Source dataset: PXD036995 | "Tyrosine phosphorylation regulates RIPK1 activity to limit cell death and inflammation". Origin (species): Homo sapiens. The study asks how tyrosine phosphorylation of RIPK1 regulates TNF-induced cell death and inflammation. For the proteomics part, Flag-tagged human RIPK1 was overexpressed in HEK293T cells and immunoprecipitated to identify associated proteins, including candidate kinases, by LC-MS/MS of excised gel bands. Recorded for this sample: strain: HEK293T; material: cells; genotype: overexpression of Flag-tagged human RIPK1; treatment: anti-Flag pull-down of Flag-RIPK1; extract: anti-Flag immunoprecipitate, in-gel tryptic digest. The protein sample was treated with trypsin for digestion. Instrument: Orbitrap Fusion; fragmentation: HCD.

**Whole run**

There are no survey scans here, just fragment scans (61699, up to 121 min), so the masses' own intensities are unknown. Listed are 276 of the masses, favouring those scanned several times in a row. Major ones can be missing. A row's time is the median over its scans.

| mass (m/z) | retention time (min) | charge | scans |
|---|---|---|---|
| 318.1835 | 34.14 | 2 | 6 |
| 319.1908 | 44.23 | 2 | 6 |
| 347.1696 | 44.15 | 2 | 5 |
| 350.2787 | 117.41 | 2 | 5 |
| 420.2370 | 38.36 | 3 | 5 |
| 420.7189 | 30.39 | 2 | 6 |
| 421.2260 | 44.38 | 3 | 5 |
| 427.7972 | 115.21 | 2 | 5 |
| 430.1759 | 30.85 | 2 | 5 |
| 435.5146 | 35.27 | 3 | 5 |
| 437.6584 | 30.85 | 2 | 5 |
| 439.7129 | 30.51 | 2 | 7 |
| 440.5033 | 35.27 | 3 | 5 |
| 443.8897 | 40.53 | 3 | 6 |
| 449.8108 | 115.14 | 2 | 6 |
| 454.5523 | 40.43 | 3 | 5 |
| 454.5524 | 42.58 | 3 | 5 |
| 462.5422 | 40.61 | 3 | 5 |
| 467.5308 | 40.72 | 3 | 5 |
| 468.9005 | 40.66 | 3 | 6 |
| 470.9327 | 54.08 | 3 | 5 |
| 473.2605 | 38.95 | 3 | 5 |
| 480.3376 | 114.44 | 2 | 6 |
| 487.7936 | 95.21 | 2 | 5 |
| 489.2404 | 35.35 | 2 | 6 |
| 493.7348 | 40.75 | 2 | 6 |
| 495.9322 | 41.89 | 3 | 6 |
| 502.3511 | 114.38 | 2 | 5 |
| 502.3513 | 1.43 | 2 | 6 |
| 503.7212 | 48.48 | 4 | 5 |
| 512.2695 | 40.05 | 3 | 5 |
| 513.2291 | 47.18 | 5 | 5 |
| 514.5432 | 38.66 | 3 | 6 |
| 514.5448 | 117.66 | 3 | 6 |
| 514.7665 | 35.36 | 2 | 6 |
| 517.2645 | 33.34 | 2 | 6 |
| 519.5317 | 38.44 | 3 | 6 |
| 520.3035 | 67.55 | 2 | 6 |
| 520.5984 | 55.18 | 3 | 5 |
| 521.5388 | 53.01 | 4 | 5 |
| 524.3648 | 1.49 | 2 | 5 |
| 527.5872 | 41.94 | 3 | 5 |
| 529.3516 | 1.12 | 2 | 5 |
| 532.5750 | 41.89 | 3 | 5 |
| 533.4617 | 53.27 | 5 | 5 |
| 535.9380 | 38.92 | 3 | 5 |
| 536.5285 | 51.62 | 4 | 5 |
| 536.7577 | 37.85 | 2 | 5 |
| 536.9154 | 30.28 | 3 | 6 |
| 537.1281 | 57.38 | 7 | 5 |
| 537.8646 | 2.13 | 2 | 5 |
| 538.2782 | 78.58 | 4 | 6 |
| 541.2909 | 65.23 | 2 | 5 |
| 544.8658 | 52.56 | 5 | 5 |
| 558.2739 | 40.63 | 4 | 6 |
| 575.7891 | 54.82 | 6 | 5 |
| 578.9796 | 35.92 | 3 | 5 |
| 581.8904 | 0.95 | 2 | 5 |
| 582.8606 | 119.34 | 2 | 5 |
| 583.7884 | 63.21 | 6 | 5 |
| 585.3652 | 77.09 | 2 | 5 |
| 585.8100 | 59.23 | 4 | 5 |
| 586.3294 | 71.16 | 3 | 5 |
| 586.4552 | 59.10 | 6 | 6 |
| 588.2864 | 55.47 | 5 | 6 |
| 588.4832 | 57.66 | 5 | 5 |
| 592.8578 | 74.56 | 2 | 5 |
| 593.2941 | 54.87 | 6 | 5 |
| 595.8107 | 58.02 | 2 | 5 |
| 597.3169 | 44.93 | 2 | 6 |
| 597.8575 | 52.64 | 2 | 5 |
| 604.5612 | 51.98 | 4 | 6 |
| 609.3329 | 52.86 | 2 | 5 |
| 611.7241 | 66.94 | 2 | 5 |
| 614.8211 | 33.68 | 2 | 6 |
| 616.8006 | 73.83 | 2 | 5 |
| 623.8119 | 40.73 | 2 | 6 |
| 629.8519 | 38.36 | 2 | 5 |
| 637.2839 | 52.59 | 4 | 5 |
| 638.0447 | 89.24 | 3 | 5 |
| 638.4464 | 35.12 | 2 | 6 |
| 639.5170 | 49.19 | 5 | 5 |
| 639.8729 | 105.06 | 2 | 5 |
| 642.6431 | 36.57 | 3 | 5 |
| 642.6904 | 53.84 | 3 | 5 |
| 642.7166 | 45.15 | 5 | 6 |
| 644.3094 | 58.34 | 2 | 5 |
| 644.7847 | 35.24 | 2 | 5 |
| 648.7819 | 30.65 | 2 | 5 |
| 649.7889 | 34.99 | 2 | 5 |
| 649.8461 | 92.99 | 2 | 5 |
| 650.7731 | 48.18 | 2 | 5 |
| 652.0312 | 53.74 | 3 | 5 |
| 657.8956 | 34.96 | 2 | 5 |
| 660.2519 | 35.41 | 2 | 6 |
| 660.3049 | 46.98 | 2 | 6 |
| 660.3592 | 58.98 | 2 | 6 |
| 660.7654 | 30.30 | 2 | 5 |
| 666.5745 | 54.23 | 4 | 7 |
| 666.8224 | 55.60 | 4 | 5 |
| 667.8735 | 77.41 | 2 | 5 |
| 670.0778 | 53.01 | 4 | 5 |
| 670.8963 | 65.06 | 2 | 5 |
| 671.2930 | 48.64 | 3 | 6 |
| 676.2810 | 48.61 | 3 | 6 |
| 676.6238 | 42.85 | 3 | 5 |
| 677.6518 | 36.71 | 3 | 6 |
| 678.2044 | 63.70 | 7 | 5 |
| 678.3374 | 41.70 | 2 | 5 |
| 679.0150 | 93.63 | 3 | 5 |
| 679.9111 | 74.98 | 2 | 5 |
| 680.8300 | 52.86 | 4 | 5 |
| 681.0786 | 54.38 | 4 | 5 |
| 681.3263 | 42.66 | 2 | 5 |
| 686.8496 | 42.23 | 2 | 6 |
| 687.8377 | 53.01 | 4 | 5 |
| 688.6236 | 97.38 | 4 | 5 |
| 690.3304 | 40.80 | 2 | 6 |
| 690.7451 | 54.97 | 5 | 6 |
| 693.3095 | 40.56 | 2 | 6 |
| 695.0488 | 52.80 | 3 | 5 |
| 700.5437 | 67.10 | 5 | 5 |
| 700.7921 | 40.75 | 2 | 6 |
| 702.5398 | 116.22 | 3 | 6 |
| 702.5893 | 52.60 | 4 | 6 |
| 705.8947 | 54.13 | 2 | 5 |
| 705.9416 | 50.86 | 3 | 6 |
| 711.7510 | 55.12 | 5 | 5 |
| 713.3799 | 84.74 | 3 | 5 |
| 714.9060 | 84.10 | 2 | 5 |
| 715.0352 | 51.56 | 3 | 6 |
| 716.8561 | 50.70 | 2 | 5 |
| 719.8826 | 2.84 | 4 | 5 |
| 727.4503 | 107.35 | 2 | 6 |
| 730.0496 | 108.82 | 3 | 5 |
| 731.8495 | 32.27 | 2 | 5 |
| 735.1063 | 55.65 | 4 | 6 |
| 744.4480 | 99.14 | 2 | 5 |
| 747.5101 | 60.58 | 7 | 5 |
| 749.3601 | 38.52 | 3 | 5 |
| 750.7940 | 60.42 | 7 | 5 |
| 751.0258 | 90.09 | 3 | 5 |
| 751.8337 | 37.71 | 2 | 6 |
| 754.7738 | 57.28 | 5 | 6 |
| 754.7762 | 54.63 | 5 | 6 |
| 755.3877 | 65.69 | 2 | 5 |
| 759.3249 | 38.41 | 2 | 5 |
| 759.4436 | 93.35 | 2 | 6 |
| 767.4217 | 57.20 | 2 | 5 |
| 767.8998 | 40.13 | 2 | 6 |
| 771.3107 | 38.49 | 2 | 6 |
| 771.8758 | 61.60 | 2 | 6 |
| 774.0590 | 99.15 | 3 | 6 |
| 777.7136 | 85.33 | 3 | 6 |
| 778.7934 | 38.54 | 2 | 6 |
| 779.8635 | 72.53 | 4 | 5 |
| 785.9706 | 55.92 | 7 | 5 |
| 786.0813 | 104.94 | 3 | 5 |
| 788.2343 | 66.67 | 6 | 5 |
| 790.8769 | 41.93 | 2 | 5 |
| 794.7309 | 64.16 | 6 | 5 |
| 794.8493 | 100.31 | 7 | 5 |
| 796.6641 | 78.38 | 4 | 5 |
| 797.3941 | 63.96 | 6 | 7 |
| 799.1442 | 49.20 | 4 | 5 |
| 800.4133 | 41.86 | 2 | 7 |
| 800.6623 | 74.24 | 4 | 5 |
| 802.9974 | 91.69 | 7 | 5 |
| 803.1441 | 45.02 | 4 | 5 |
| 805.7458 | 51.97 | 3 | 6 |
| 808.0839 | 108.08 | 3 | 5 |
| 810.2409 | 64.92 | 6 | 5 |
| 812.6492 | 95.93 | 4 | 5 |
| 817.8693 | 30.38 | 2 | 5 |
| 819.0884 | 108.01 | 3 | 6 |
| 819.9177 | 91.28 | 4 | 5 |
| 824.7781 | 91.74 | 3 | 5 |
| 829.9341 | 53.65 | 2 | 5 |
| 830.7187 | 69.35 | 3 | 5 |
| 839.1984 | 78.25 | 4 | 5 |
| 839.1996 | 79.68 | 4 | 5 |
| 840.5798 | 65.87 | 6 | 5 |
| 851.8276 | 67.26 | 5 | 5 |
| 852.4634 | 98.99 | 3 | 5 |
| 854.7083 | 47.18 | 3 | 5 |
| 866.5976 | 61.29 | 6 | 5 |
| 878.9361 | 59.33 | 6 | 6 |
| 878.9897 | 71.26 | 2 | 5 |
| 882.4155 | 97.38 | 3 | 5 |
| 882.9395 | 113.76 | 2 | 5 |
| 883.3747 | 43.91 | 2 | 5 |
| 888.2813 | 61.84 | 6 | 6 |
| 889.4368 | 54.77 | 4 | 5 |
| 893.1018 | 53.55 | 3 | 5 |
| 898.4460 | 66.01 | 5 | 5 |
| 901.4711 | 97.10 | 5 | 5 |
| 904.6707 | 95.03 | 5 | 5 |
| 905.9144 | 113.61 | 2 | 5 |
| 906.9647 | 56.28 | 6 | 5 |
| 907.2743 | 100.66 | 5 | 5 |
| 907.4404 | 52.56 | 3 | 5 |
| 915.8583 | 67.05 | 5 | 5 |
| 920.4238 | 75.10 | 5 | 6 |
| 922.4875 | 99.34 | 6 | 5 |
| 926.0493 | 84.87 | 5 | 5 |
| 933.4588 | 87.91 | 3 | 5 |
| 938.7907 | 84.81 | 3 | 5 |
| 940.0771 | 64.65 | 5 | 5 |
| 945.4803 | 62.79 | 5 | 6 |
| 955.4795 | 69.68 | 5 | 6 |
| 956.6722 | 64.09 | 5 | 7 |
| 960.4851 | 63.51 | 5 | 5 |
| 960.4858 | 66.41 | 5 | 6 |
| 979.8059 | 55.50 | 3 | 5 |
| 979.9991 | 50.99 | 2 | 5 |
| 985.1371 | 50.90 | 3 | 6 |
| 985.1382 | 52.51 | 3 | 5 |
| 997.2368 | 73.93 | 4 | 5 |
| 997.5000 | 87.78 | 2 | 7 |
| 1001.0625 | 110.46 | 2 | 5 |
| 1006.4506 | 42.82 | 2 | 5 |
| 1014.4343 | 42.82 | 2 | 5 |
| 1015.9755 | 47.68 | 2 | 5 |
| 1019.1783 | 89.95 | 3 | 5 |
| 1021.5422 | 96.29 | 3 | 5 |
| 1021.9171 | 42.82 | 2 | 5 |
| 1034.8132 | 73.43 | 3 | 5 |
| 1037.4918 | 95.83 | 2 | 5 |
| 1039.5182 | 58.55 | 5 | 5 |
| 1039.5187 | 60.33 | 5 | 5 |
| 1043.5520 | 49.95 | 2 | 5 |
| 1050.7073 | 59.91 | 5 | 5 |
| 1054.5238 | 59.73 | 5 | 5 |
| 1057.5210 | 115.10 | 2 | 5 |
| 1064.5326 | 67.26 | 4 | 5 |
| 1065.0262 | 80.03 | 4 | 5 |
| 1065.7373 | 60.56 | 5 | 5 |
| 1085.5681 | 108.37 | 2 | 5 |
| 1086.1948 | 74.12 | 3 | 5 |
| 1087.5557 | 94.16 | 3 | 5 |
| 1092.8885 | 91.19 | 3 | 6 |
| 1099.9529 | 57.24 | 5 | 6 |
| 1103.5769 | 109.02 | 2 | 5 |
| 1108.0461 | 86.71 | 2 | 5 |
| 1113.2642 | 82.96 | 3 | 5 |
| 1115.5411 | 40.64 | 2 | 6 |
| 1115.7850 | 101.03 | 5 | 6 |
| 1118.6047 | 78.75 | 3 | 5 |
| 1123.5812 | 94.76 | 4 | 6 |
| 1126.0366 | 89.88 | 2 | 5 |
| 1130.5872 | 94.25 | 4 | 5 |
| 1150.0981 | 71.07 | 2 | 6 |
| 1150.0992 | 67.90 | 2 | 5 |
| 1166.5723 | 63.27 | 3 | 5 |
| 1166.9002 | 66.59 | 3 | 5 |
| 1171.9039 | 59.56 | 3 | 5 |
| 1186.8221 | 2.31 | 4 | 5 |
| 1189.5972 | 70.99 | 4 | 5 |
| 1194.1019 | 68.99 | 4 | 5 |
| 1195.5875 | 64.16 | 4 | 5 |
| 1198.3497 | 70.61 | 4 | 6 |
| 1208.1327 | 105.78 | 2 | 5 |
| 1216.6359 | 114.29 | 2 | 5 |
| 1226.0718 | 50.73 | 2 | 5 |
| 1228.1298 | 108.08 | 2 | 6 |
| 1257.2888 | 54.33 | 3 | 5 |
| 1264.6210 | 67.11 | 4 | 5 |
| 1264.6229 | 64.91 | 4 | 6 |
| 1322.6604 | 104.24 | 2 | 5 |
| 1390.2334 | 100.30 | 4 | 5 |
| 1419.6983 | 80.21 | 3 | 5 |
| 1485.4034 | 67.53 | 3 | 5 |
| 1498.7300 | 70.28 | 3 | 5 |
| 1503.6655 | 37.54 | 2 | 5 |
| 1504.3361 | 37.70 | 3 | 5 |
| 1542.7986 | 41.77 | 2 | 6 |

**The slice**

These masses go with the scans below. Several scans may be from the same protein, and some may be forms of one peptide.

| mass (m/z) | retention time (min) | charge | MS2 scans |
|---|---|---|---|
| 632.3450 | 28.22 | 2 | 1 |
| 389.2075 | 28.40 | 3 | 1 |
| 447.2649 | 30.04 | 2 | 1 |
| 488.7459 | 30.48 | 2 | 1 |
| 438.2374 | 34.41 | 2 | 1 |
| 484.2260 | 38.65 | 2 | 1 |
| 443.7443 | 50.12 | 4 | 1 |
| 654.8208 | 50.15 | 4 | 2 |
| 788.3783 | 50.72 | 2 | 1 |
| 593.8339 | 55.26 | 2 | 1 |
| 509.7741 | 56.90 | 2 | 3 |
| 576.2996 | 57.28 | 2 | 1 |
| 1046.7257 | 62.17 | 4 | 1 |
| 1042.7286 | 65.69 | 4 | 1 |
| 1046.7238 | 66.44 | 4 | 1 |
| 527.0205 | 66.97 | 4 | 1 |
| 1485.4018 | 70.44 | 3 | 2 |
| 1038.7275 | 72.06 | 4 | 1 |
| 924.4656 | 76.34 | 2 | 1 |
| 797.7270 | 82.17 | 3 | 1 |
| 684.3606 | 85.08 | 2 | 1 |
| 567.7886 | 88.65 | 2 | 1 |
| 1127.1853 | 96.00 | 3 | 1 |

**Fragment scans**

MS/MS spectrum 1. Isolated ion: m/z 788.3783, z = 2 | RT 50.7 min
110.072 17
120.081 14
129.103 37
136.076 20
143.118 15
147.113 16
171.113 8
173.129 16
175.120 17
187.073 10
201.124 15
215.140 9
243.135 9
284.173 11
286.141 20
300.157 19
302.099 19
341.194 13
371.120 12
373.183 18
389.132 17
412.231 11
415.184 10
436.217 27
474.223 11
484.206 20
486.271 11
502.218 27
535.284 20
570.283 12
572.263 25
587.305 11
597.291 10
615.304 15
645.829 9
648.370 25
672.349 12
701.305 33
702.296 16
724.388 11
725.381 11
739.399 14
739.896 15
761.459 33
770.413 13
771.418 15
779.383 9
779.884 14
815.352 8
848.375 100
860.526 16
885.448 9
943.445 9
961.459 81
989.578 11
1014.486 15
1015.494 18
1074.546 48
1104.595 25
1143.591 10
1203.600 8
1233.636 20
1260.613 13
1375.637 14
Fragment assignments: 147.113 [y1], 284.173 [y2], 341.194 [y3], 412.231 [y4], 572.263 [y5], 701.305 [y6], 848.375 [y7], 961.459 [y8], 1074.546 [y9], 1260.613 [y11], 1375.637 [y12], 201.124 [b2], 502.218 [b5], 615.304 [b6], 129.103 [y1-H2O], 943.445 [y8-H2O], 484.206 [b5-H2O], 597.291 [b6-H2O], 173.129 [a2], 474.223 [a5], 587.305 [a6], 187.073 [int(GE)], 215.140 [int(EL-CO)], 243.135 [int(EL)], 300.157 [int(GEL)], 302.099 [int(DGE)], 389.132 [int(SDGE)], 415.184 [int(DGEL)], 110.072 [immonium H], 120.081 [immonium F]
Best hit: LSDGELLFEC[+57.0215]AGHK, probability 0.99

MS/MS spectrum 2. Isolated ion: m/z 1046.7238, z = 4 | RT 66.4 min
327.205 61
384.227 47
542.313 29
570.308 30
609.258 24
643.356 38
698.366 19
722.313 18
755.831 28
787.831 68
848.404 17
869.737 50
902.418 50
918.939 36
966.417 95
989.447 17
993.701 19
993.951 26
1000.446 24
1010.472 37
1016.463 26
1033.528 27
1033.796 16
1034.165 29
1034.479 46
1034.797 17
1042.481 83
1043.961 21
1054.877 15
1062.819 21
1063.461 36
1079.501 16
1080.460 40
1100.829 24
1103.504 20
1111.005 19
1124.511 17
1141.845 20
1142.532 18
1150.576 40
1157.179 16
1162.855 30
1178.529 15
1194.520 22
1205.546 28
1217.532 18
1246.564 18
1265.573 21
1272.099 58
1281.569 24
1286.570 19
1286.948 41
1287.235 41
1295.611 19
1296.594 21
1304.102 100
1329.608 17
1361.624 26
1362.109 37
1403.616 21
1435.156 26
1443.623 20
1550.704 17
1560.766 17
Fragment assignments: 966.417 [y9], 1080.460 [y10], 1217.532 [y11], 609.258 [y11^2], 1443.623 [y13], 722.313 [y13^2], 787.831 [y14^2], 993.951 [y18^2], 1042.481 [y19^2], 1111.005 [y20^2], 1304.102 [y24^2], 869.737 [y24^3], 1361.624 [y25^2], 1435.156 [y26^2], 1033.796 [y28^3], 1062.819 [y29^3], 1100.829 [y30^3], 1124.511 [y31^3], 1162.855 [y32^3], 1205.546 [y33^3], 1286.570 [y35^3], 327.205 [b3], 384.227 [b4], 570.308 [b5], 698.366 [b6], 902.418 [y9-CH4SO], 1016.463 [y10-CH4SO], 755.831 [y14-CH4SO^2], 1246.564 [y23-H2O^2], 1272.099 [y24-CH4SO^2], 1295.611 [y24-NH3^2], 1329.608 [y25-CH4SO^2], 1296.594 [b24-H2O^2], 1362.109 [b25-H2O^2], 542.313 [a5]
Best hit: NVLGWQDANSTEFDPTTSHPVVVDMPEHNPGQM[+15.9949]GGTM[+15.9949]R, probability 0.98

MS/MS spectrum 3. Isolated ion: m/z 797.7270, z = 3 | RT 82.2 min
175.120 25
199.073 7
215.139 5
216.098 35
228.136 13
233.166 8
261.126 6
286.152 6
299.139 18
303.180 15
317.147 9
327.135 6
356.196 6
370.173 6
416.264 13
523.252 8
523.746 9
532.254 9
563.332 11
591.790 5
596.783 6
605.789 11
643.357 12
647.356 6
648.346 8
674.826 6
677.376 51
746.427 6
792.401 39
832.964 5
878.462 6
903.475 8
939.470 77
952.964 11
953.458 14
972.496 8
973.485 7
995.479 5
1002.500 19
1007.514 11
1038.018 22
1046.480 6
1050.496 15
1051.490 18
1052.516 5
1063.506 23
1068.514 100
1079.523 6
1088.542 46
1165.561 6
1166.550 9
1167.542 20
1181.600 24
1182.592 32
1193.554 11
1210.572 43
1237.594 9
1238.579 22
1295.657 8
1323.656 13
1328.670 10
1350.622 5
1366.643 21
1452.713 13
Fragment assignments: 175.120 [y1], 303.180 [y2], 416.264 [y3], 563.332 [y4], 677.376 [y5], 792.401 [y6], 939.470 [y7], 1068.514 [y8], 1181.600 [y9], 1328.670 [y10], 952.964 [y14^2], 1002.500 [y15^2], 1038.018 [y16^2], 1088.542 [y17^2], 216.098 [b2], 317.147 [b3], 643.357 [b6], 903.475 [b8], 1063.506 [b9], 532.254 [b9^2], 1210.572 [b10], 605.789 [b10^2], 1323.656 [b11], 1452.713 [b12], 286.152 [y2-NH3], 1050.496 [y8-H2O], 1051.490 [y8-NH3], 199.073 [b2-NH3], 299.139 [b3-H2O], 370.173 [b4-H2O], 1046.480 [b9-NH3], 523.252 [b9-H2O^2], 523.746 [b9-NH3^2], 1193.554 [b10-NH3], 596.783 [b10-H2O^2], 1295.657 [a11], 261.126 [int(PY)], 953.458 [y14^2 iso1]
Best hit: TNTAVRPYC[+57.0215]FIEFDNFIQR, probability 0.99
Probable second peptide in the scan: VQQAC[+57.0215]EMVMDILR/2 at m/z 796.89, with 228.136 [b2], 356.196 [b3], 647.356 [y5], 746.427 [y6], 1166.550 [y9]

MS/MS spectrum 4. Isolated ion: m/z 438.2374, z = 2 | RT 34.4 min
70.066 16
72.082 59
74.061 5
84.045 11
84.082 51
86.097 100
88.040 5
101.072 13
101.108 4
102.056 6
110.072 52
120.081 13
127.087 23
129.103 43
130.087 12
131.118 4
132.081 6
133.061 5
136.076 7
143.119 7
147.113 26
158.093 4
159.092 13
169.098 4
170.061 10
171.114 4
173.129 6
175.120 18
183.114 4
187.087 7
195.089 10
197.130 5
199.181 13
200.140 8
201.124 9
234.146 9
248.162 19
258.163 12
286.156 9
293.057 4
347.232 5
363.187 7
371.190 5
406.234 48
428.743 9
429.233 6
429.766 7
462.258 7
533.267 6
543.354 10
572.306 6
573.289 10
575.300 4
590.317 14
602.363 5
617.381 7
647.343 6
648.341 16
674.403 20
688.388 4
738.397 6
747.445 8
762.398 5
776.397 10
Fragment assignments: 147.113 [y1], 248.162 [y2], 363.187 [y3], 462.258 [y4], 590.317 [y5], 776.397 [y6], 286.156 [b2], 129.103 [y1-H2O], 130.087 [y1-NH3], 572.306 [y5-H2O], 573.289 [y5-NH3], 258.163 [a2], 429.233 [p-H2O^2], 72.082 [immonium V], 74.061 [immonium T], 84.045 [immonium Q-NH3], 84.082 [immonium K-NH3], 88.040 [immonium D], 101.072 [immonium Q], 101.108 [immonium K], 159.092 [immonium W]
Best hit: VWQVDTK, probability 0.99

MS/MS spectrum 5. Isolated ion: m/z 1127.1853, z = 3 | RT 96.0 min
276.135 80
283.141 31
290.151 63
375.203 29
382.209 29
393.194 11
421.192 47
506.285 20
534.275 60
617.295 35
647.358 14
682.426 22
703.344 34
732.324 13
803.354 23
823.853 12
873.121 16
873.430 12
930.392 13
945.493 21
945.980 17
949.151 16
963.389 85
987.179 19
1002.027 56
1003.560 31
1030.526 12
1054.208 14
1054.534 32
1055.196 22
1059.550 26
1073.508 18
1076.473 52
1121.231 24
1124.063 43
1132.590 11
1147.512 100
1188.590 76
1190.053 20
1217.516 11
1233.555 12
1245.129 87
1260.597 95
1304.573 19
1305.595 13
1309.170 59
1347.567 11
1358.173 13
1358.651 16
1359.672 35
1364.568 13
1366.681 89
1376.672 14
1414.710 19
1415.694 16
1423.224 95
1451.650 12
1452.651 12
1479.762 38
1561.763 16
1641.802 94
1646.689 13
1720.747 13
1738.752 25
Fragment assignments: 617.295 [y5], 732.324 [y6], 803.354 [y7], 963.389 [y8], 1076.473 [y9], 1147.512 [y10], 1260.597 [y11], 1359.672 [y12], 1641.802 [y15], 276.135 [b2], 375.203 [b3], 703.344 [b7], 1073.508 [b10], 1233.555 [b11], 1304.573 [b12], 1451.650 [b13], 1738.752 [b16], 1720.747 [b16-H2O], 283.141 [int(PNA)], 382.209 [int(PNAV)], 1452.651 [b13 iso1]
Best hit: FQVPSGSPC[+57.0215]IC[+57.0215]AFGTEPNAVIAIC[+57.0215]ADGSYYK, probability 0.90
Probable second peptide in the scan: AFAMIIDKLEEDINSSMTNSTAASRPPVTLR/3 at m/z 1126.91, with 290.151 [b3], 421.192 [b4], 534.275 [b5], 647.358 [b6], 682.426 [y6], 1376.672 [b12]

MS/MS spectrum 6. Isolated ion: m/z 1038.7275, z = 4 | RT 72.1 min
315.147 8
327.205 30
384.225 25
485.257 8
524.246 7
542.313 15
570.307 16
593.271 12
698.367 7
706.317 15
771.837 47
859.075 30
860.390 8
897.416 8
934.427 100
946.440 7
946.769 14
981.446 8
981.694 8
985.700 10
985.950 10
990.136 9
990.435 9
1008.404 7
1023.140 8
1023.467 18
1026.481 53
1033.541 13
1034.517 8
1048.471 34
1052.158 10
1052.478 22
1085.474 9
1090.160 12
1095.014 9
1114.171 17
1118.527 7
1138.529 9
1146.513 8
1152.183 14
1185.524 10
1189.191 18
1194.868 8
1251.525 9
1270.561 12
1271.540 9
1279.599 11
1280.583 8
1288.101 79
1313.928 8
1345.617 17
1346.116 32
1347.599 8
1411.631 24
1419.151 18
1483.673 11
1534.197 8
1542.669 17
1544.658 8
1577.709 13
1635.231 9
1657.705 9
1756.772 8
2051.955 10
Compared with scan 2, this peptide measures about 31.99 Da lighter. Shared peaks include that scan's b3, b4, b5 and b6. Shifted by that mass, divided by the ion's charge: that scan's y9 to 934.427, y10 to 1048.471, y11 to 1185.524, y11^2 to 593.271, y13 to 1411.631.
Fragment assignments: 934.427 [y9], 1048.471 [y10], 1185.524 [y11], 593.271 [y11^2], 1411.631 [y13], 706.317 [y13^2], 1542.669 [y14], 771.837 [y14^2], 1657.705 [y15], 1756.772 [y16], 2051.955 [y19], 1026.481 [y19^2], 1095.014 [y20^2], 1138.529 [y21^2], 1288.101 [y24^2], 859.075 [y24^3], 1345.617 [y25^2], 897.416 [y25^3], 1419.151 [y26^2], 946.440 [y26^3], 1483.673 [y27^2], 1534.197 [y28^2], 1023.140 [y28^3], 1090.160 [y30^3], 1152.183 [y32^3], 1194.868 [y33^3], 327.205 [b3], 384.225 [b4], 570.307 [b5], 698.367 [b6], 1577.709 [b14], 1279.599 [y24-NH3^2], 981.446 [b9-NH3], 542.313 [a5], 315.147 [int(WQ)], 485.257 [int(LGWQ)], 524.246 [int(PTTSH)], 946.769 [y26^3 iso1], 1023.467 [y28^3 iso1], 1346.116 [y25^2 iso1]
Best hit: NVLGWQDANSTEFDPTTSHPVVVDMPEHNPGQMGGTMR, probability 0.99

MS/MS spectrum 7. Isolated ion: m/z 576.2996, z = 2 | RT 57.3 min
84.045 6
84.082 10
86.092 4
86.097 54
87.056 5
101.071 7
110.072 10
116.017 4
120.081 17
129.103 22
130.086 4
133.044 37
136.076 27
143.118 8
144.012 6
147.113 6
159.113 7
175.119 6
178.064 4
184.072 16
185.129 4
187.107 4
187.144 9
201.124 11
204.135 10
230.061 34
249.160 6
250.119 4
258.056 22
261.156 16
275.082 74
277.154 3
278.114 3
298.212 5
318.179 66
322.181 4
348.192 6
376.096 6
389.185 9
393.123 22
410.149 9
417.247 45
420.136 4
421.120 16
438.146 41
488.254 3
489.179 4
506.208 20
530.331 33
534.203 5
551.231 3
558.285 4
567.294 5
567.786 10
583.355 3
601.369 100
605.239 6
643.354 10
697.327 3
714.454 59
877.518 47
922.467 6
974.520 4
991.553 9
Fragment assignments: 147.113 [y1], 204.135 [y2], 261.156 [y3], 318.179 [y4], 417.247 [y5], 530.331 [y6], 601.369 [y7], 714.454 [y8], 877.518 [y9], 991.553 [y10], 275.082 [b2], 438.146 [b3], 551.231 [b4], 129.103 [y1-H2O], 130.086 [y1-NH3], 187.107 [y2-NH3], 258.056 [b2-NH3], 420.136 [b3-H2O], 421.120 [b3-NH3], 534.203 [b4-NH3], 605.239 [b5-NH3], 133.044 [a1], 410.149 [a3], 567.294 [p-H2O^2], 567.786 [p-NH3^2], 185.129 [int(LA)], 249.160 [int(YL-CO)], 250.119 [int(NY-CO)], 277.154 [int(YL)], 278.114 [int(NY)], 298.212 [int(LAL)], 348.192 [int(YLA)], 84.082 [immonium K-NH3], 86.097 [immonium L/I], 87.056 [immonium N], 136.076 [immonium Y]
Best hit: C[+57.0215]NYLALVGGGK, probability 0.99

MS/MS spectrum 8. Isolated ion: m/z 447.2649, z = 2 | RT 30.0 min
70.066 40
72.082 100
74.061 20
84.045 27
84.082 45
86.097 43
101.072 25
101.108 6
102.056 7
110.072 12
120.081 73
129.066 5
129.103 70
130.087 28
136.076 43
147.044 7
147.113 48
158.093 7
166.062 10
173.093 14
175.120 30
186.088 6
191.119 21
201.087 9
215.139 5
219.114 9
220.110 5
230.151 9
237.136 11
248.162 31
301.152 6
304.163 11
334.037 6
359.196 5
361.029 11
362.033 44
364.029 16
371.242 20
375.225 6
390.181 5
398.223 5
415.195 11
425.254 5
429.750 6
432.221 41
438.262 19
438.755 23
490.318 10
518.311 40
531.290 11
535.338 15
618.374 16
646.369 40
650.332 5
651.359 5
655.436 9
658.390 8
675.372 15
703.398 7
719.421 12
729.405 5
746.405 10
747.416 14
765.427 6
Fragment assignments: 147.113 [y1], 248.162 [y2], 371.242 [b3], 518.311 [b4], 646.369 [b5], 747.416 [b6], 129.103 [y1-H2O], 130.087 [y1-NH3], 230.151 [y2-H2O], 359.196 [y3-NH3], 729.405 [b6-H2O], 490.318 [a4], 618.374 [a5], 719.421 [a6], 438.262 [p-H2O^2], 438.755 [p-NH3^2], 74.061 [immonium T], 84.045 [immonium Q-NH3], 84.082 [immonium K-NH3], 86.097 [immonium L/I], 101.072 [immonium Q], 101.108 [immonium K], 120.081 [immonium F]
Best hit: RTLFQTK, probability 0.95

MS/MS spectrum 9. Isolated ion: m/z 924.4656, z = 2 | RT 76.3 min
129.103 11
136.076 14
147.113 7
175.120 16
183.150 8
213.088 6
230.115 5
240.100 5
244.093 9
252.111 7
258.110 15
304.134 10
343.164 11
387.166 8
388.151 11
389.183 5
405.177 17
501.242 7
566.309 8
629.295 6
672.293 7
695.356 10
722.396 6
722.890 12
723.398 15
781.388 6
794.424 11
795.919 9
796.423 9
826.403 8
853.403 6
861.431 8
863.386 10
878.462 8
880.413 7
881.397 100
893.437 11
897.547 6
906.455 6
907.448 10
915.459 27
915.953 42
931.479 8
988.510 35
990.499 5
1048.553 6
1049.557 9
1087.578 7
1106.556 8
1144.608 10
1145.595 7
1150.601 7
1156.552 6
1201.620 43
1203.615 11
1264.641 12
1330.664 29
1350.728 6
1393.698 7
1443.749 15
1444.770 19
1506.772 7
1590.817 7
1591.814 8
Fragment assignments: 175.120 [y1], 566.309 [y4], 695.356 [y5], 794.424 [y6], 931.479 [y7], 988.510 [y8], 1087.578 [y9], 1144.608 [y10], 1201.620 [y11], 1330.664 [y12], 1443.749 [y13], 1590.817 [y14], 795.919 [y14^2], 258.110 [b2], 405.177 [b3], 240.100 [b2-H2O], 387.166 [b3-H2O], 388.151 [b3-NH3], 501.242 [b4-NH3], 629.295 [b5-H2O], 230.115 [a2], 915.459 [p-H2O^2], 915.953 [p-NH3^2], 244.093 [int(EGG)], 343.164 [int(EGGV)], 796.423 [y14^2 iso1], 1591.814 [y14 iso1]
Best hit: QEFLEGGVGHVEMLFR, probability 0.99

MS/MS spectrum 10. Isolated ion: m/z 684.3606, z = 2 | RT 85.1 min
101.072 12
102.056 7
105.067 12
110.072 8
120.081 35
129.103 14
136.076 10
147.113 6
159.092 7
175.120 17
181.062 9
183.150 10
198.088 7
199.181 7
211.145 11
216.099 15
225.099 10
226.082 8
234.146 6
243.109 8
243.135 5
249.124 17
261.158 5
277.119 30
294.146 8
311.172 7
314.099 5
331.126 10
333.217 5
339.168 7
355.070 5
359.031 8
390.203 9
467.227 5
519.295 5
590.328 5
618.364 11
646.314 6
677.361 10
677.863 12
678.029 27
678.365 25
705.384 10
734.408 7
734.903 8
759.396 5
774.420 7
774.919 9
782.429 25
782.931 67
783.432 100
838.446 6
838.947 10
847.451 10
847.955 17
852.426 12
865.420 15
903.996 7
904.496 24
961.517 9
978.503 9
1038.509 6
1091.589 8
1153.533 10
Fragment assignments: 147.113 [y1], 261.158 [y2], 618.364 [y5], 705.384 [y6], 865.420 [y7], 978.503 [y8], 1091.589 [y9], 277.119 [b2], 390.203 [b3], 129.103 [y1-H2O], 249.124 [a2], 102.056 [immonium E], 120.081 [immonium F]
Best hit: FELLC[+57.0215]SPLFNK, probability 0.99

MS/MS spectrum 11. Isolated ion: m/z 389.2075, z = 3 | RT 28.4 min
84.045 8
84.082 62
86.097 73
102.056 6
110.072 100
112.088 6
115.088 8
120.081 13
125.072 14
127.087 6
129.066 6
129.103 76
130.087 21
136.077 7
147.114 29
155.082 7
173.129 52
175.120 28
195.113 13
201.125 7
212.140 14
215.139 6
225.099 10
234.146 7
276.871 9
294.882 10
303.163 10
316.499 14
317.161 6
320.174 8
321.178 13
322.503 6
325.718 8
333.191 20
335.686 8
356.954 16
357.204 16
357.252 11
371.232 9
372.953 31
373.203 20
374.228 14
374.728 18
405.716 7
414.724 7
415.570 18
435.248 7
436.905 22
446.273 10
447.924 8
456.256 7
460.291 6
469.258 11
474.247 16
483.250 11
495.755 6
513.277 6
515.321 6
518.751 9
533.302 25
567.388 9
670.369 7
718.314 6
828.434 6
Fragment assignments: 175.120 [y1], 333.191 [y3], 446.273 [y4], 533.302 [y5], 670.369 [y6], 335.686 [y6^2], 828.434 [y8], 414.724 [y8^2], 483.250 [y9^2], 322.503 [y9^3], 201.125 [b2], 317.161 [b6^2], 405.716 [y8-H2O^2], 474.247 [y9-H2O^2], 320.174 [b3-H2O], 173.129 [a2], 86.097 [immonium L/I], 110.072 [immonium H], 112.088 [immonium R-NH3]
Best hit: SLHSAHSLASR, probability 0.99

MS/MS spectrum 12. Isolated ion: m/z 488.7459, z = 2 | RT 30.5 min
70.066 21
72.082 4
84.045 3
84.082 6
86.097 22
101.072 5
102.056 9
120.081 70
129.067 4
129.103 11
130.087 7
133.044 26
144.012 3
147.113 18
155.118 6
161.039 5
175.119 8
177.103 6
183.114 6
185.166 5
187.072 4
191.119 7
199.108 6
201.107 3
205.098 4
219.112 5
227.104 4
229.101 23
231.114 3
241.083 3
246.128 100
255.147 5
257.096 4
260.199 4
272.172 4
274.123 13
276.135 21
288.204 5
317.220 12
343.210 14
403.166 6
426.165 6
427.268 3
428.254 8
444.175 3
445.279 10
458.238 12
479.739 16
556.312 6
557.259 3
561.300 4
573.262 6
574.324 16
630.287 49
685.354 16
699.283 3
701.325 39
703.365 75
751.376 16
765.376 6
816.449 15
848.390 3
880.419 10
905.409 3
Fragment assignments: 147.113 [y1], 260.199 [y2], 317.220 [y3], 445.279 [y4], 574.324 [y5], 703.365 [y6], 816.449 [y7], 274.123 [b2], 403.166 [b3], 129.103 [y1-H2O], 130.087 [y1-NH3], 427.268 [y4-H2O], 428.254 [y4-NH3], 556.312 [y5-H2O], 685.354 [y6-H2O], 699.283 [b6-H2O], 133.044 [a1], 246.128 [a2], 479.739 [p-H2O^2], 444.175 [int(EEQG)], 84.045 [immonium E-H2O], 84.082 [immonium K-NH3], 86.097 [immonium L/I], 101.072 [immonium Q], 102.056 [immonium E]
Best hit: C[+57.0215]LEEQGLK, probability 0.99

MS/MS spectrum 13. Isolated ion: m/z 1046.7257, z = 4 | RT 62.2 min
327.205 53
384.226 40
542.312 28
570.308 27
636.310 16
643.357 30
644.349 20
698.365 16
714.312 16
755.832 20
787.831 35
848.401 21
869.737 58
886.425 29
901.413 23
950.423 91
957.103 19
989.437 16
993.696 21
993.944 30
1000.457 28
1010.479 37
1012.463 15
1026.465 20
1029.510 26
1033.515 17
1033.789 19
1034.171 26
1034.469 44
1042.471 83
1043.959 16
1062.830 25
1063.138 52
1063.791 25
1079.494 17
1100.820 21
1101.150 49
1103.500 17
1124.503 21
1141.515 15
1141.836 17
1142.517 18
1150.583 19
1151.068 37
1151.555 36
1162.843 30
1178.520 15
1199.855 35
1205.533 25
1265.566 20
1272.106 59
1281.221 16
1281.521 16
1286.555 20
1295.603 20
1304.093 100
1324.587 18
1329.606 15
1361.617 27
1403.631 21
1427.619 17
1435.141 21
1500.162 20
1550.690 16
The same precursor as scan 2, but 4 min earlier. A modification may sit on another residue here, which would move the fragments between the two sites. Shared peaks include scan 2's y25^2, y26^2, y28^3, y30^3, y31^3, y32^3, y33^3 and y35^3.
Fragment assignments: 950.423 [y9], 1427.619 [y13], 714.312 [y13^2], 787.831 [y14^2], 993.944 [y18^2], 1042.471 [y19^2], 1304.093 [y24^2], 869.737 [y24^3], 1361.617 [y25^2], 1435.141 [y26^2], 957.103 [y26^3], 1033.789 [y28^3], 1100.820 [y30^3], 1124.503 [y31^3], 1162.843 [y32^3], 1205.533 [y33^3], 1286.555 [y35^3], 327.205 [b3], 384.226 [b4], 570.308 [b5], 698.365 [b6], 886.425 [y9-CH4SO], 755.832 [y14-CH4SO^2], 1010.479 [y19-CH4SO^2], 1295.603 [y24-NH3^2], 1329.606 [y25-CH4SO^2], 542.312 [a5], 1101.150 [y30^3 iso1]
Best hit: NVLGWQDANSTEFDPTTSHPVVVDM[+15.9949]PEHNPGQM[+15.9949]GGTMR, probability 0.60; or NVLGWQDANSTEFDPTTSHPVVVDM[+15.9949]PEHNPGQMGGTM[+15.9949]R, probability 0.30

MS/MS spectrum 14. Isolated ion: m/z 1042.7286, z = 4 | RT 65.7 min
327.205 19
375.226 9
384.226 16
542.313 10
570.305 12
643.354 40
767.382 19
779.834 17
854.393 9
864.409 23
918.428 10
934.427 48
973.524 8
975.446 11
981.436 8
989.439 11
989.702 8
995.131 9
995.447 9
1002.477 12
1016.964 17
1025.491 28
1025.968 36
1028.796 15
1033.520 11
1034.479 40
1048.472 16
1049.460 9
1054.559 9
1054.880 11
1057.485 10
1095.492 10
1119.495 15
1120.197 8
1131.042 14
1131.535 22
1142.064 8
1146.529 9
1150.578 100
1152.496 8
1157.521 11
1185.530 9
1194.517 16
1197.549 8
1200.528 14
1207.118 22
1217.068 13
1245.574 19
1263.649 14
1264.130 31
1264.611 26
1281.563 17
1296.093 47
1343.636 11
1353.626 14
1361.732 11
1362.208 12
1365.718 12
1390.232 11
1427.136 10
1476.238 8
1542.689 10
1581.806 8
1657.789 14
Relative to scan 2, this peptide measures about 15.98 Da lighter. Shared peaks include that scan's b3, b4 and b5. Shifted by that mass, divided by the ion's charge: scan 2's y14^2 to 779.834, y19^2 to 1034.479, y24^2 to 1296.093, y24^3 to 864.409, y25^2 to 1353.626.
Fragment assignments: 934.427 [y9], 1048.472 [y10], 1185.530 [y11], 779.834 [y14^2], 1034.479 [y19^2], 1146.529 [y21^2], 1296.093 [y24^2], 864.409 [y24^3], 1353.626 [y25^2], 1427.136 [y26^2], 1057.485 [y29^3], 1095.492 [y30^3], 1157.521 [y32^3], 327.205 [b3], 384.226 [b4], 570.305 [b5], 1002.477 [y19-CH4SO^2], 1025.968 [y19-NH3^2], 981.436 [b9-NH3], 542.313 [a5]
Best hit: NVLGWQDANSTEFDPTTSHPVVVDM[+15.9949]PEHNPGQMGGTMR, probability 0.90

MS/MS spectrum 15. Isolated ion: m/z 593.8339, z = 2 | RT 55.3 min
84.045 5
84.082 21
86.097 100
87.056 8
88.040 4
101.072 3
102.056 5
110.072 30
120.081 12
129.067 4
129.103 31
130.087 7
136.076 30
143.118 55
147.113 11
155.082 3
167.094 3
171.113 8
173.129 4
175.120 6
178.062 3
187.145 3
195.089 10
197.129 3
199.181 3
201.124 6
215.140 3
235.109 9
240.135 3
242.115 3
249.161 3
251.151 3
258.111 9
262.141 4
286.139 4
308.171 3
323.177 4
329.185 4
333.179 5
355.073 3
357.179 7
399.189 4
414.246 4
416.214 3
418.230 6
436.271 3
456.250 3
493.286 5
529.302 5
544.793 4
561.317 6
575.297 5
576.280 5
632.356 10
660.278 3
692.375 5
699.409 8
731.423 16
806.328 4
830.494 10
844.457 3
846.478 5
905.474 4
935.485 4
Fragment assignments: 175.120 [y1], 414.246 [y4], 561.317 [y5], 632.356 [y6], 731.423 [y7], 830.494 [y8], 129.067 [b2], 258.111 [b3], 357.179 [b4], 456.250 [b5], 308.171 [y6-NH3^2], 101.072 [a2], 329.185 [a4], 84.045 [immonium E-H2O], 102.056 [immonium E], 120.081 [immonium F]
Best hit: AGEVVVAFPAAR, probability 0.99

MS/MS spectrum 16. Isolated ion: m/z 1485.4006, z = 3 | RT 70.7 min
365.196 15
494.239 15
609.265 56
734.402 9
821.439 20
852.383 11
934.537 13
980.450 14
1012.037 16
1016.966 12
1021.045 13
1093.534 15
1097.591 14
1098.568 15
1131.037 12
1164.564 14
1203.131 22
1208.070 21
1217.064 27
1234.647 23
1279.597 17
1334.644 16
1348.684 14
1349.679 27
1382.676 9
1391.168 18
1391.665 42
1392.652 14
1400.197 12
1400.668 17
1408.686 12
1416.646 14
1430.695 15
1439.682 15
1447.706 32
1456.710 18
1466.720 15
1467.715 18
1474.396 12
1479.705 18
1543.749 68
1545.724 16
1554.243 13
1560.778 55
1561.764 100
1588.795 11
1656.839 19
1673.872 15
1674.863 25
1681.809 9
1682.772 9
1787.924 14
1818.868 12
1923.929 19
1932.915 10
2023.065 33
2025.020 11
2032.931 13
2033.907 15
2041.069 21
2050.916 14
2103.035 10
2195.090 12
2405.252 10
Fragment assignments: none
Best hit: unidentified

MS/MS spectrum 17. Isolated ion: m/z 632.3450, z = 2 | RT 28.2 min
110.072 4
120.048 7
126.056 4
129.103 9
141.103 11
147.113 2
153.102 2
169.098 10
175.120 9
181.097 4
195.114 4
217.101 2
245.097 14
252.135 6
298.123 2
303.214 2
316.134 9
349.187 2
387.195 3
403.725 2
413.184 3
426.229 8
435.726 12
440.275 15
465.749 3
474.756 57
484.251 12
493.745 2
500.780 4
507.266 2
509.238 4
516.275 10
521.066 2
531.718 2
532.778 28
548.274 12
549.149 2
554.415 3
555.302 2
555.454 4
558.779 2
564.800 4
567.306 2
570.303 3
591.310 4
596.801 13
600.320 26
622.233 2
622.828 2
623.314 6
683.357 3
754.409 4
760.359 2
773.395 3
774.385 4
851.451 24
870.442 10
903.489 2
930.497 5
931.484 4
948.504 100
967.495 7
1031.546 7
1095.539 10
Fragment assignments: 147.113 [y1], 773.395 [y7], 387.195 [y7^2], 870.442 [y8], 435.726 [y8^2], 967.495 [y9], 484.251 [y9^2], 532.778 [y10^2], 129.103 [y1-H2O], 403.725 [y8-CH4SO^2], 500.780 [y10-CH4SO^2]
Best hit: KAPPPPPTSM[+15.9949]PK, probability 0.90

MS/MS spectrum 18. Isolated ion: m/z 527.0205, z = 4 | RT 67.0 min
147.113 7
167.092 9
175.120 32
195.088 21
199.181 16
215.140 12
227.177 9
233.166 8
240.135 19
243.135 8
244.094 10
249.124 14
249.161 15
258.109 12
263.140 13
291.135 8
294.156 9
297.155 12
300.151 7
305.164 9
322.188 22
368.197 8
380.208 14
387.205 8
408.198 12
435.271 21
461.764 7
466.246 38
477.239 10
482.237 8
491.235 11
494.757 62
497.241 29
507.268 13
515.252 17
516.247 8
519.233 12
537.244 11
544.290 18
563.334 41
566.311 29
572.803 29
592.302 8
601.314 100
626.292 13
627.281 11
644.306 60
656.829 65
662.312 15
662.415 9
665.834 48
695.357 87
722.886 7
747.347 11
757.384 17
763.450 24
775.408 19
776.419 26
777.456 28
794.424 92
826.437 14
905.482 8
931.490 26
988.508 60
Relative to scan 9, the neutral mass is about 257.14 Da heavier. The peaks in common include scan 9's y1, y4, y5, y6, y7 and y8. Moved by the same mass: that scan's b2 to 515.252 (b4 here), b3 to 662.312 (b5 here).
Fragment assignments: 175.120 [y1], 322.188 [y2], 435.271 [y3], 566.311 [y4], 695.357 [y5], 794.424 [y6], 931.490 [y7], 466.246 [y7^2], 988.508 [y8], 494.757 [y8^2], 544.290 [y9^2], 572.803 [y10^2], 601.314 [y11^2], 665.834 [y12^2], 515.252 [b4], 662.312 [b5], 775.408 [b6], 305.164 [y2-NH3], 776.419 [y6-H2O], 592.302 [y11-H2O^2], 656.829 [y12-H2O^2], 240.135 [b2-H2O], 368.197 [b3-H2O], 497.241 [b4-H2O], 249.124 [b4-H2O^2], 757.384 [b6-H2O], 167.092 [int(GH-CO)], 195.088 [int(GH)], 215.140 [int(LE-CO)], 243.135 [int(LE)], 244.094 [int(EGG)], 258.109 [int(QE)], 294.156 [int(VGH)]
Best hit: EKQEFLEGGVGHVEMLFR, probability 0.99

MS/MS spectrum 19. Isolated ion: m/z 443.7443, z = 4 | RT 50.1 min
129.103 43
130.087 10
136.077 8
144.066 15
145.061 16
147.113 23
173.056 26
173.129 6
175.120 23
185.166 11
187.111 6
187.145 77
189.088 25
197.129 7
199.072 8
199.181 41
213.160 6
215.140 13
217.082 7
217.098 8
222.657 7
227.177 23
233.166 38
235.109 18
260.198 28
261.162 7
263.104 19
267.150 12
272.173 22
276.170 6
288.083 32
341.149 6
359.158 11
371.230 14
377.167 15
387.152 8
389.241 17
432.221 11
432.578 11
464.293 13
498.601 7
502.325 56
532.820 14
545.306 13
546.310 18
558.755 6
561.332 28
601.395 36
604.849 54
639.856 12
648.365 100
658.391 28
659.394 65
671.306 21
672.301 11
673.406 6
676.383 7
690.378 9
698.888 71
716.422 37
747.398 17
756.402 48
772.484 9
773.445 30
Fragment assignments: 175.120 [y1], 222.657 [y3^2], 464.293 [y7^2], 532.820 [y8^2], 561.332 [y9^2], 604.849 [y10^2], 648.365 [y11^2], 432.578 [y11^3], 698.888 [y12^2], 756.402 [y13^2], 261.162 [b2], 639.856 [y11-NH3^2], 690.378 [y12-NH3^2], 747.398 [y13-H2O^2], 233.166 [a2]
Best hit: IFDTSSGHLIQELRR, probability 0.99

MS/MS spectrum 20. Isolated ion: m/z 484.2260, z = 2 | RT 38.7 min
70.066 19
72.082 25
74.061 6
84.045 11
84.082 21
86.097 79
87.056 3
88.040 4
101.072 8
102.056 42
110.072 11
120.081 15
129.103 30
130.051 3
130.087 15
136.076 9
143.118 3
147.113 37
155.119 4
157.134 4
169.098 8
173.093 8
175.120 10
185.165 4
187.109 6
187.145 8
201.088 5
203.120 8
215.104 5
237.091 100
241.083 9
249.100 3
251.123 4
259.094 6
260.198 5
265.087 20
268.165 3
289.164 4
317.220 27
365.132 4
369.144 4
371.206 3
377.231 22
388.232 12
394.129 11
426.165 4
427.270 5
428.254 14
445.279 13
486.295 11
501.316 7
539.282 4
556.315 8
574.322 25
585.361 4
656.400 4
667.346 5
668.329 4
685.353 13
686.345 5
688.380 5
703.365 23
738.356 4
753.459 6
Against scan 12, the neutral mass is about 9.04 Da lighter. Recurring here: that scan's y1, y2, y3, y4, y5 and y6. Shifted by that mass: that scan's b2 to 265.087, b3 to 394.129.
Fragment assignments: 147.113 [y1], 260.198 [y2], 317.220 [y3], 445.279 [y4], 574.322 [y5], 703.365 [y6], 265.087 [b2], 394.129 [b3], 129.103 [y1-H2O], 130.087 [y1-NH3], 427.270 [y4-H2O], 428.254 [y4-NH3], 556.315 [y5-H2O], 685.353 [y6-H2O], 686.345 [y6-NH3], 237.091 [a2], 241.083 [int(EE-H2O)], 259.094 [int(EE)], 84.045 [immonium E-H2O], 84.082 [immonium K-NH3], 86.097 [immonium L/I], 101.072 [immonium Q], 102.056 [immonium E]
Best hit: C[+47.9847]LEEQGLK, probability 0.85

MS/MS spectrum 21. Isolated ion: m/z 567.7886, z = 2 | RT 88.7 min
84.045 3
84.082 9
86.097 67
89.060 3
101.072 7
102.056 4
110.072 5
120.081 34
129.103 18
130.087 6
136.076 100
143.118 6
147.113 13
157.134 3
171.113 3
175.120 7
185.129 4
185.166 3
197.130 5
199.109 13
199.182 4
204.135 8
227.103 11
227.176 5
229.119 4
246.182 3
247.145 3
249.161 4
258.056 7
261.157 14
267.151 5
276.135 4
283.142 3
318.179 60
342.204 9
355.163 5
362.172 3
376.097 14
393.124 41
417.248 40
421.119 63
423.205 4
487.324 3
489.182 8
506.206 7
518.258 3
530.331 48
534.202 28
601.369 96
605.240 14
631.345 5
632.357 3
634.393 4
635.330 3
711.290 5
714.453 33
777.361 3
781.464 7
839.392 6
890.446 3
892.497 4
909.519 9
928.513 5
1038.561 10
Relative to scan 7, this peptide measures about 17.02 Da lighter. The peaks in common include that scan's y1, y2, y3, y4, y5, y6, y7 and y8. Shifted by that mass: scan 7's b2 to 258.056, b3 to 421.119, b4 to 534.202.
Fragment assignments: 147.113 [y1], 204.135 [y2], 261.157 [y3], 318.179 [y4], 417.248 [y5], 530.331 [y6], 601.369 [y7], 714.453 [y8], 258.056 [b2], 421.119 [b3], 534.202 [b4], 605.240 [b5], 129.103 [y1-H2O], 130.087 [y1-NH3], 393.124 [a3], 506.206 [a4], 157.134 [int(LA-CO)], 185.129 [int(LA)], 84.082 [immonium K-NH3], 86.097 [immonium L/I], 136.076 [immonium Y]
Best hit: C[+57.0215]N[-17.0265]YLALVGGGK, probability 0.70

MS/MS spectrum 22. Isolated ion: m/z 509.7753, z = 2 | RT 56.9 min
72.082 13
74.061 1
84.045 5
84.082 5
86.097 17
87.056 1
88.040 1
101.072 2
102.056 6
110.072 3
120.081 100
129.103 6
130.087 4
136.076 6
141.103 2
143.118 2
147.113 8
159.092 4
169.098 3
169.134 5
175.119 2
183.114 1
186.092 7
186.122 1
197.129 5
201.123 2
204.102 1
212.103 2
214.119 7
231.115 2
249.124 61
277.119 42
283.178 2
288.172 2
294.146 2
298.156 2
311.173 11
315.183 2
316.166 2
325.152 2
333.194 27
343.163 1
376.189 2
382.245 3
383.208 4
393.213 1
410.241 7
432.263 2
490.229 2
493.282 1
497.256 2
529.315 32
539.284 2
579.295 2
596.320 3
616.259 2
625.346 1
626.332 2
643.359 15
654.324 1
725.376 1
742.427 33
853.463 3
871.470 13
Fragment assignments: 147.113 [y1], 333.194 [y2], 432.263 [y3], 529.315 [y4], 643.359 [y5], 742.427 [y6], 871.470 [y7], 277.119 [b2], 376.189 [b3], 490.229 [b4], 129.103 [y1-H2O], 130.087 [y1-NH3], 315.183 [y2-H2O], 316.166 [y2-NH3], 626.332 [y5-NH3], 853.463 [y7-H2O], 249.124 [a2], 169.134 [int(PV-CO)], 197.129 [int(PV)], 212.103 [int(NP)], 214.119 [int(VN)], 311.173 [int(VNP)], 325.152 [int(EVN-H2O)], 343.163 [int(EVN)], 383.208 [int(PVW)], 410.241 [int(VNPV)], 497.256 [int(NPVW)], 72.082 [immonium V], 84.045 [immonium E-H2O], 84.082 [immonium K-NH3], 87.056 [immonium N], 102.056 [immonium E], 120.081 [immonium F], 159.092 [immonium W]
Best hit: FEVNPVWK, probability 0.99

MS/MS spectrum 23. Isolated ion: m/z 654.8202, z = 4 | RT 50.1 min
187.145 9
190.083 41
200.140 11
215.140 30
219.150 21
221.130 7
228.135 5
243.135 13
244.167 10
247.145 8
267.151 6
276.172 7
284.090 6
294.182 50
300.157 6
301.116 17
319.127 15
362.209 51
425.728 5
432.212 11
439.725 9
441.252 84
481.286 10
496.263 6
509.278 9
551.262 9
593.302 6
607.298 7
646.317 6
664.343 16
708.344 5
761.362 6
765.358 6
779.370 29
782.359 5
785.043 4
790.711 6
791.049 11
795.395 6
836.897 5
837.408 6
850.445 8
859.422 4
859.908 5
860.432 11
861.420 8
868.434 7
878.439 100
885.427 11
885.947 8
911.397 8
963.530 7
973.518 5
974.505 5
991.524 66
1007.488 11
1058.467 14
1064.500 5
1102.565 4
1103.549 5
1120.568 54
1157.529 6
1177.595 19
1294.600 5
Fragment assignments: 244.167 [y2], 782.359 [y6], 911.397 [y7], 1058.467 [y8], 1157.529 [y9], 1294.600 [y10], 836.897 [y13^2], 885.427 [y14^2], 790.711 [y19^3], 247.145 [b2], 1064.500 [b9-NH3], 219.150 [a2], 791.049 [y19^3 iso1]
Best hit: VFTFTHNPHQLHVFETC[+57.0215]YNPK, probability 0.90

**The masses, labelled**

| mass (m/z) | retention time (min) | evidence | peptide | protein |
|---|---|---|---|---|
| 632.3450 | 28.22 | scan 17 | KAPPPPPTSM[+15.9949]PK | SEC16A |
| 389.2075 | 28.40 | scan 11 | SLHSAHSLASR | SEC16A |
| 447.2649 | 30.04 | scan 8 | RTLFQTK | CTPS1 |
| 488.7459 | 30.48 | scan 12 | C[+57.0215]LEEQGLK | CTPS1 |
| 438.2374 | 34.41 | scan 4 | VWQVDTK | AAMP |
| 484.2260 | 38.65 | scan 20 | C[+47.9847]LEEQGLK | CTPS1 |
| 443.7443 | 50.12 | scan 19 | IFDTSSGHLIQELRR | WDR45B |
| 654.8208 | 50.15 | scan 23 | VFTFTHNPHQLHVFETC[+57.0215]YNPK | WDR45B |
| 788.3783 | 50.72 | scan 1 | LSDGELLFEC[+57.0215]AGHK | AAMP |
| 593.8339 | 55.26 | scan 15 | AGEVVVAFPAAR | MRTFA |
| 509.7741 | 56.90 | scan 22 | FEVNPVWK | CTPS1 |
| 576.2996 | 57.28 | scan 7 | C[+57.0215]NYLALVGGGK | WDR45B |
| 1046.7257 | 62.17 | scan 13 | NVLGWQDANSTEFDPTTSHPVVVDM[+15.9949]PEHNPGQM[+15.9949]GGTMR (site uncertain) | CTPS1 |
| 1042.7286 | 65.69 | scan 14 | NVLGWQDANSTEFDPTTSHPVVVDM[+15.9949]PEHNPGQMGGTMR | CTPS1 |
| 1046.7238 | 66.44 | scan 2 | NVLGWQDANSTEFDPTTSHPVVVDMPEHNPGQM[+15.9949]GGTM[+15.9949]R | CTPS1 |
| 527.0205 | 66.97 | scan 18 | EKQEFLEGGVGHVEMLFR | WDR45B |
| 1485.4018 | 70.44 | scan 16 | unknown | - |
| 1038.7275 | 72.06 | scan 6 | NVLGWQDANSTEFDPTTSHPVVVDMPEHNPGQMGGTMR | CTPS1 |
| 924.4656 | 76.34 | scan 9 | QEFLEGGVGHVEMLFR | WDR45B |
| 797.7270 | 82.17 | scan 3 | TNTAVRPYC[+57.0215]FIEFDNFIQR | SEC22A |
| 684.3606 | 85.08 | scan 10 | FELLC[+57.0215]SPLFNK | HSPA14 |
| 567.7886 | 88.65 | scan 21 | C[+57.0215]N[-17.0265]YLALVGGGK (uncertain) | WDR45B, if the peptide is right |
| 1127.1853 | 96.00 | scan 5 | FQVPSGSPC[+57.0215]IC[+57.0215]AFGTEPNAVIAIC[+57.0215]ADGSYYK | WDR45B |

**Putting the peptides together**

- Scans 1 and 4: 2 peptides of Angio-associated migratory cell protein (AAMP, Q13685). These scans cover residues 121-134 and 160-166 of its 434 residues.
- Scans 2, 6, 8, 12, 13, 14, 20 and 22: 4 peptides of CTP synthase 1 (CTPS1, P17812). These scans cover residues 412-449, 454-460, 482-489 and 491-498 of its 591 residues.
- Scans 5, 7, 9, 18, 19 and 23: 6 peptides of WD repeat domain phosphoinositide-interacting protein 3 (WDR45B, Q5MNZ6). These scans cover residues 45-73, 122-142, 212-226 and 289-319 of its 344 residues. Scan 21 may belong here too.
- Scans 11 and 17: 2 peptides of Protein transport protein Sec16A (SEC16A, O15027). These scans cover residues 1356-1366 and 2151-2162 of its 2357 residues.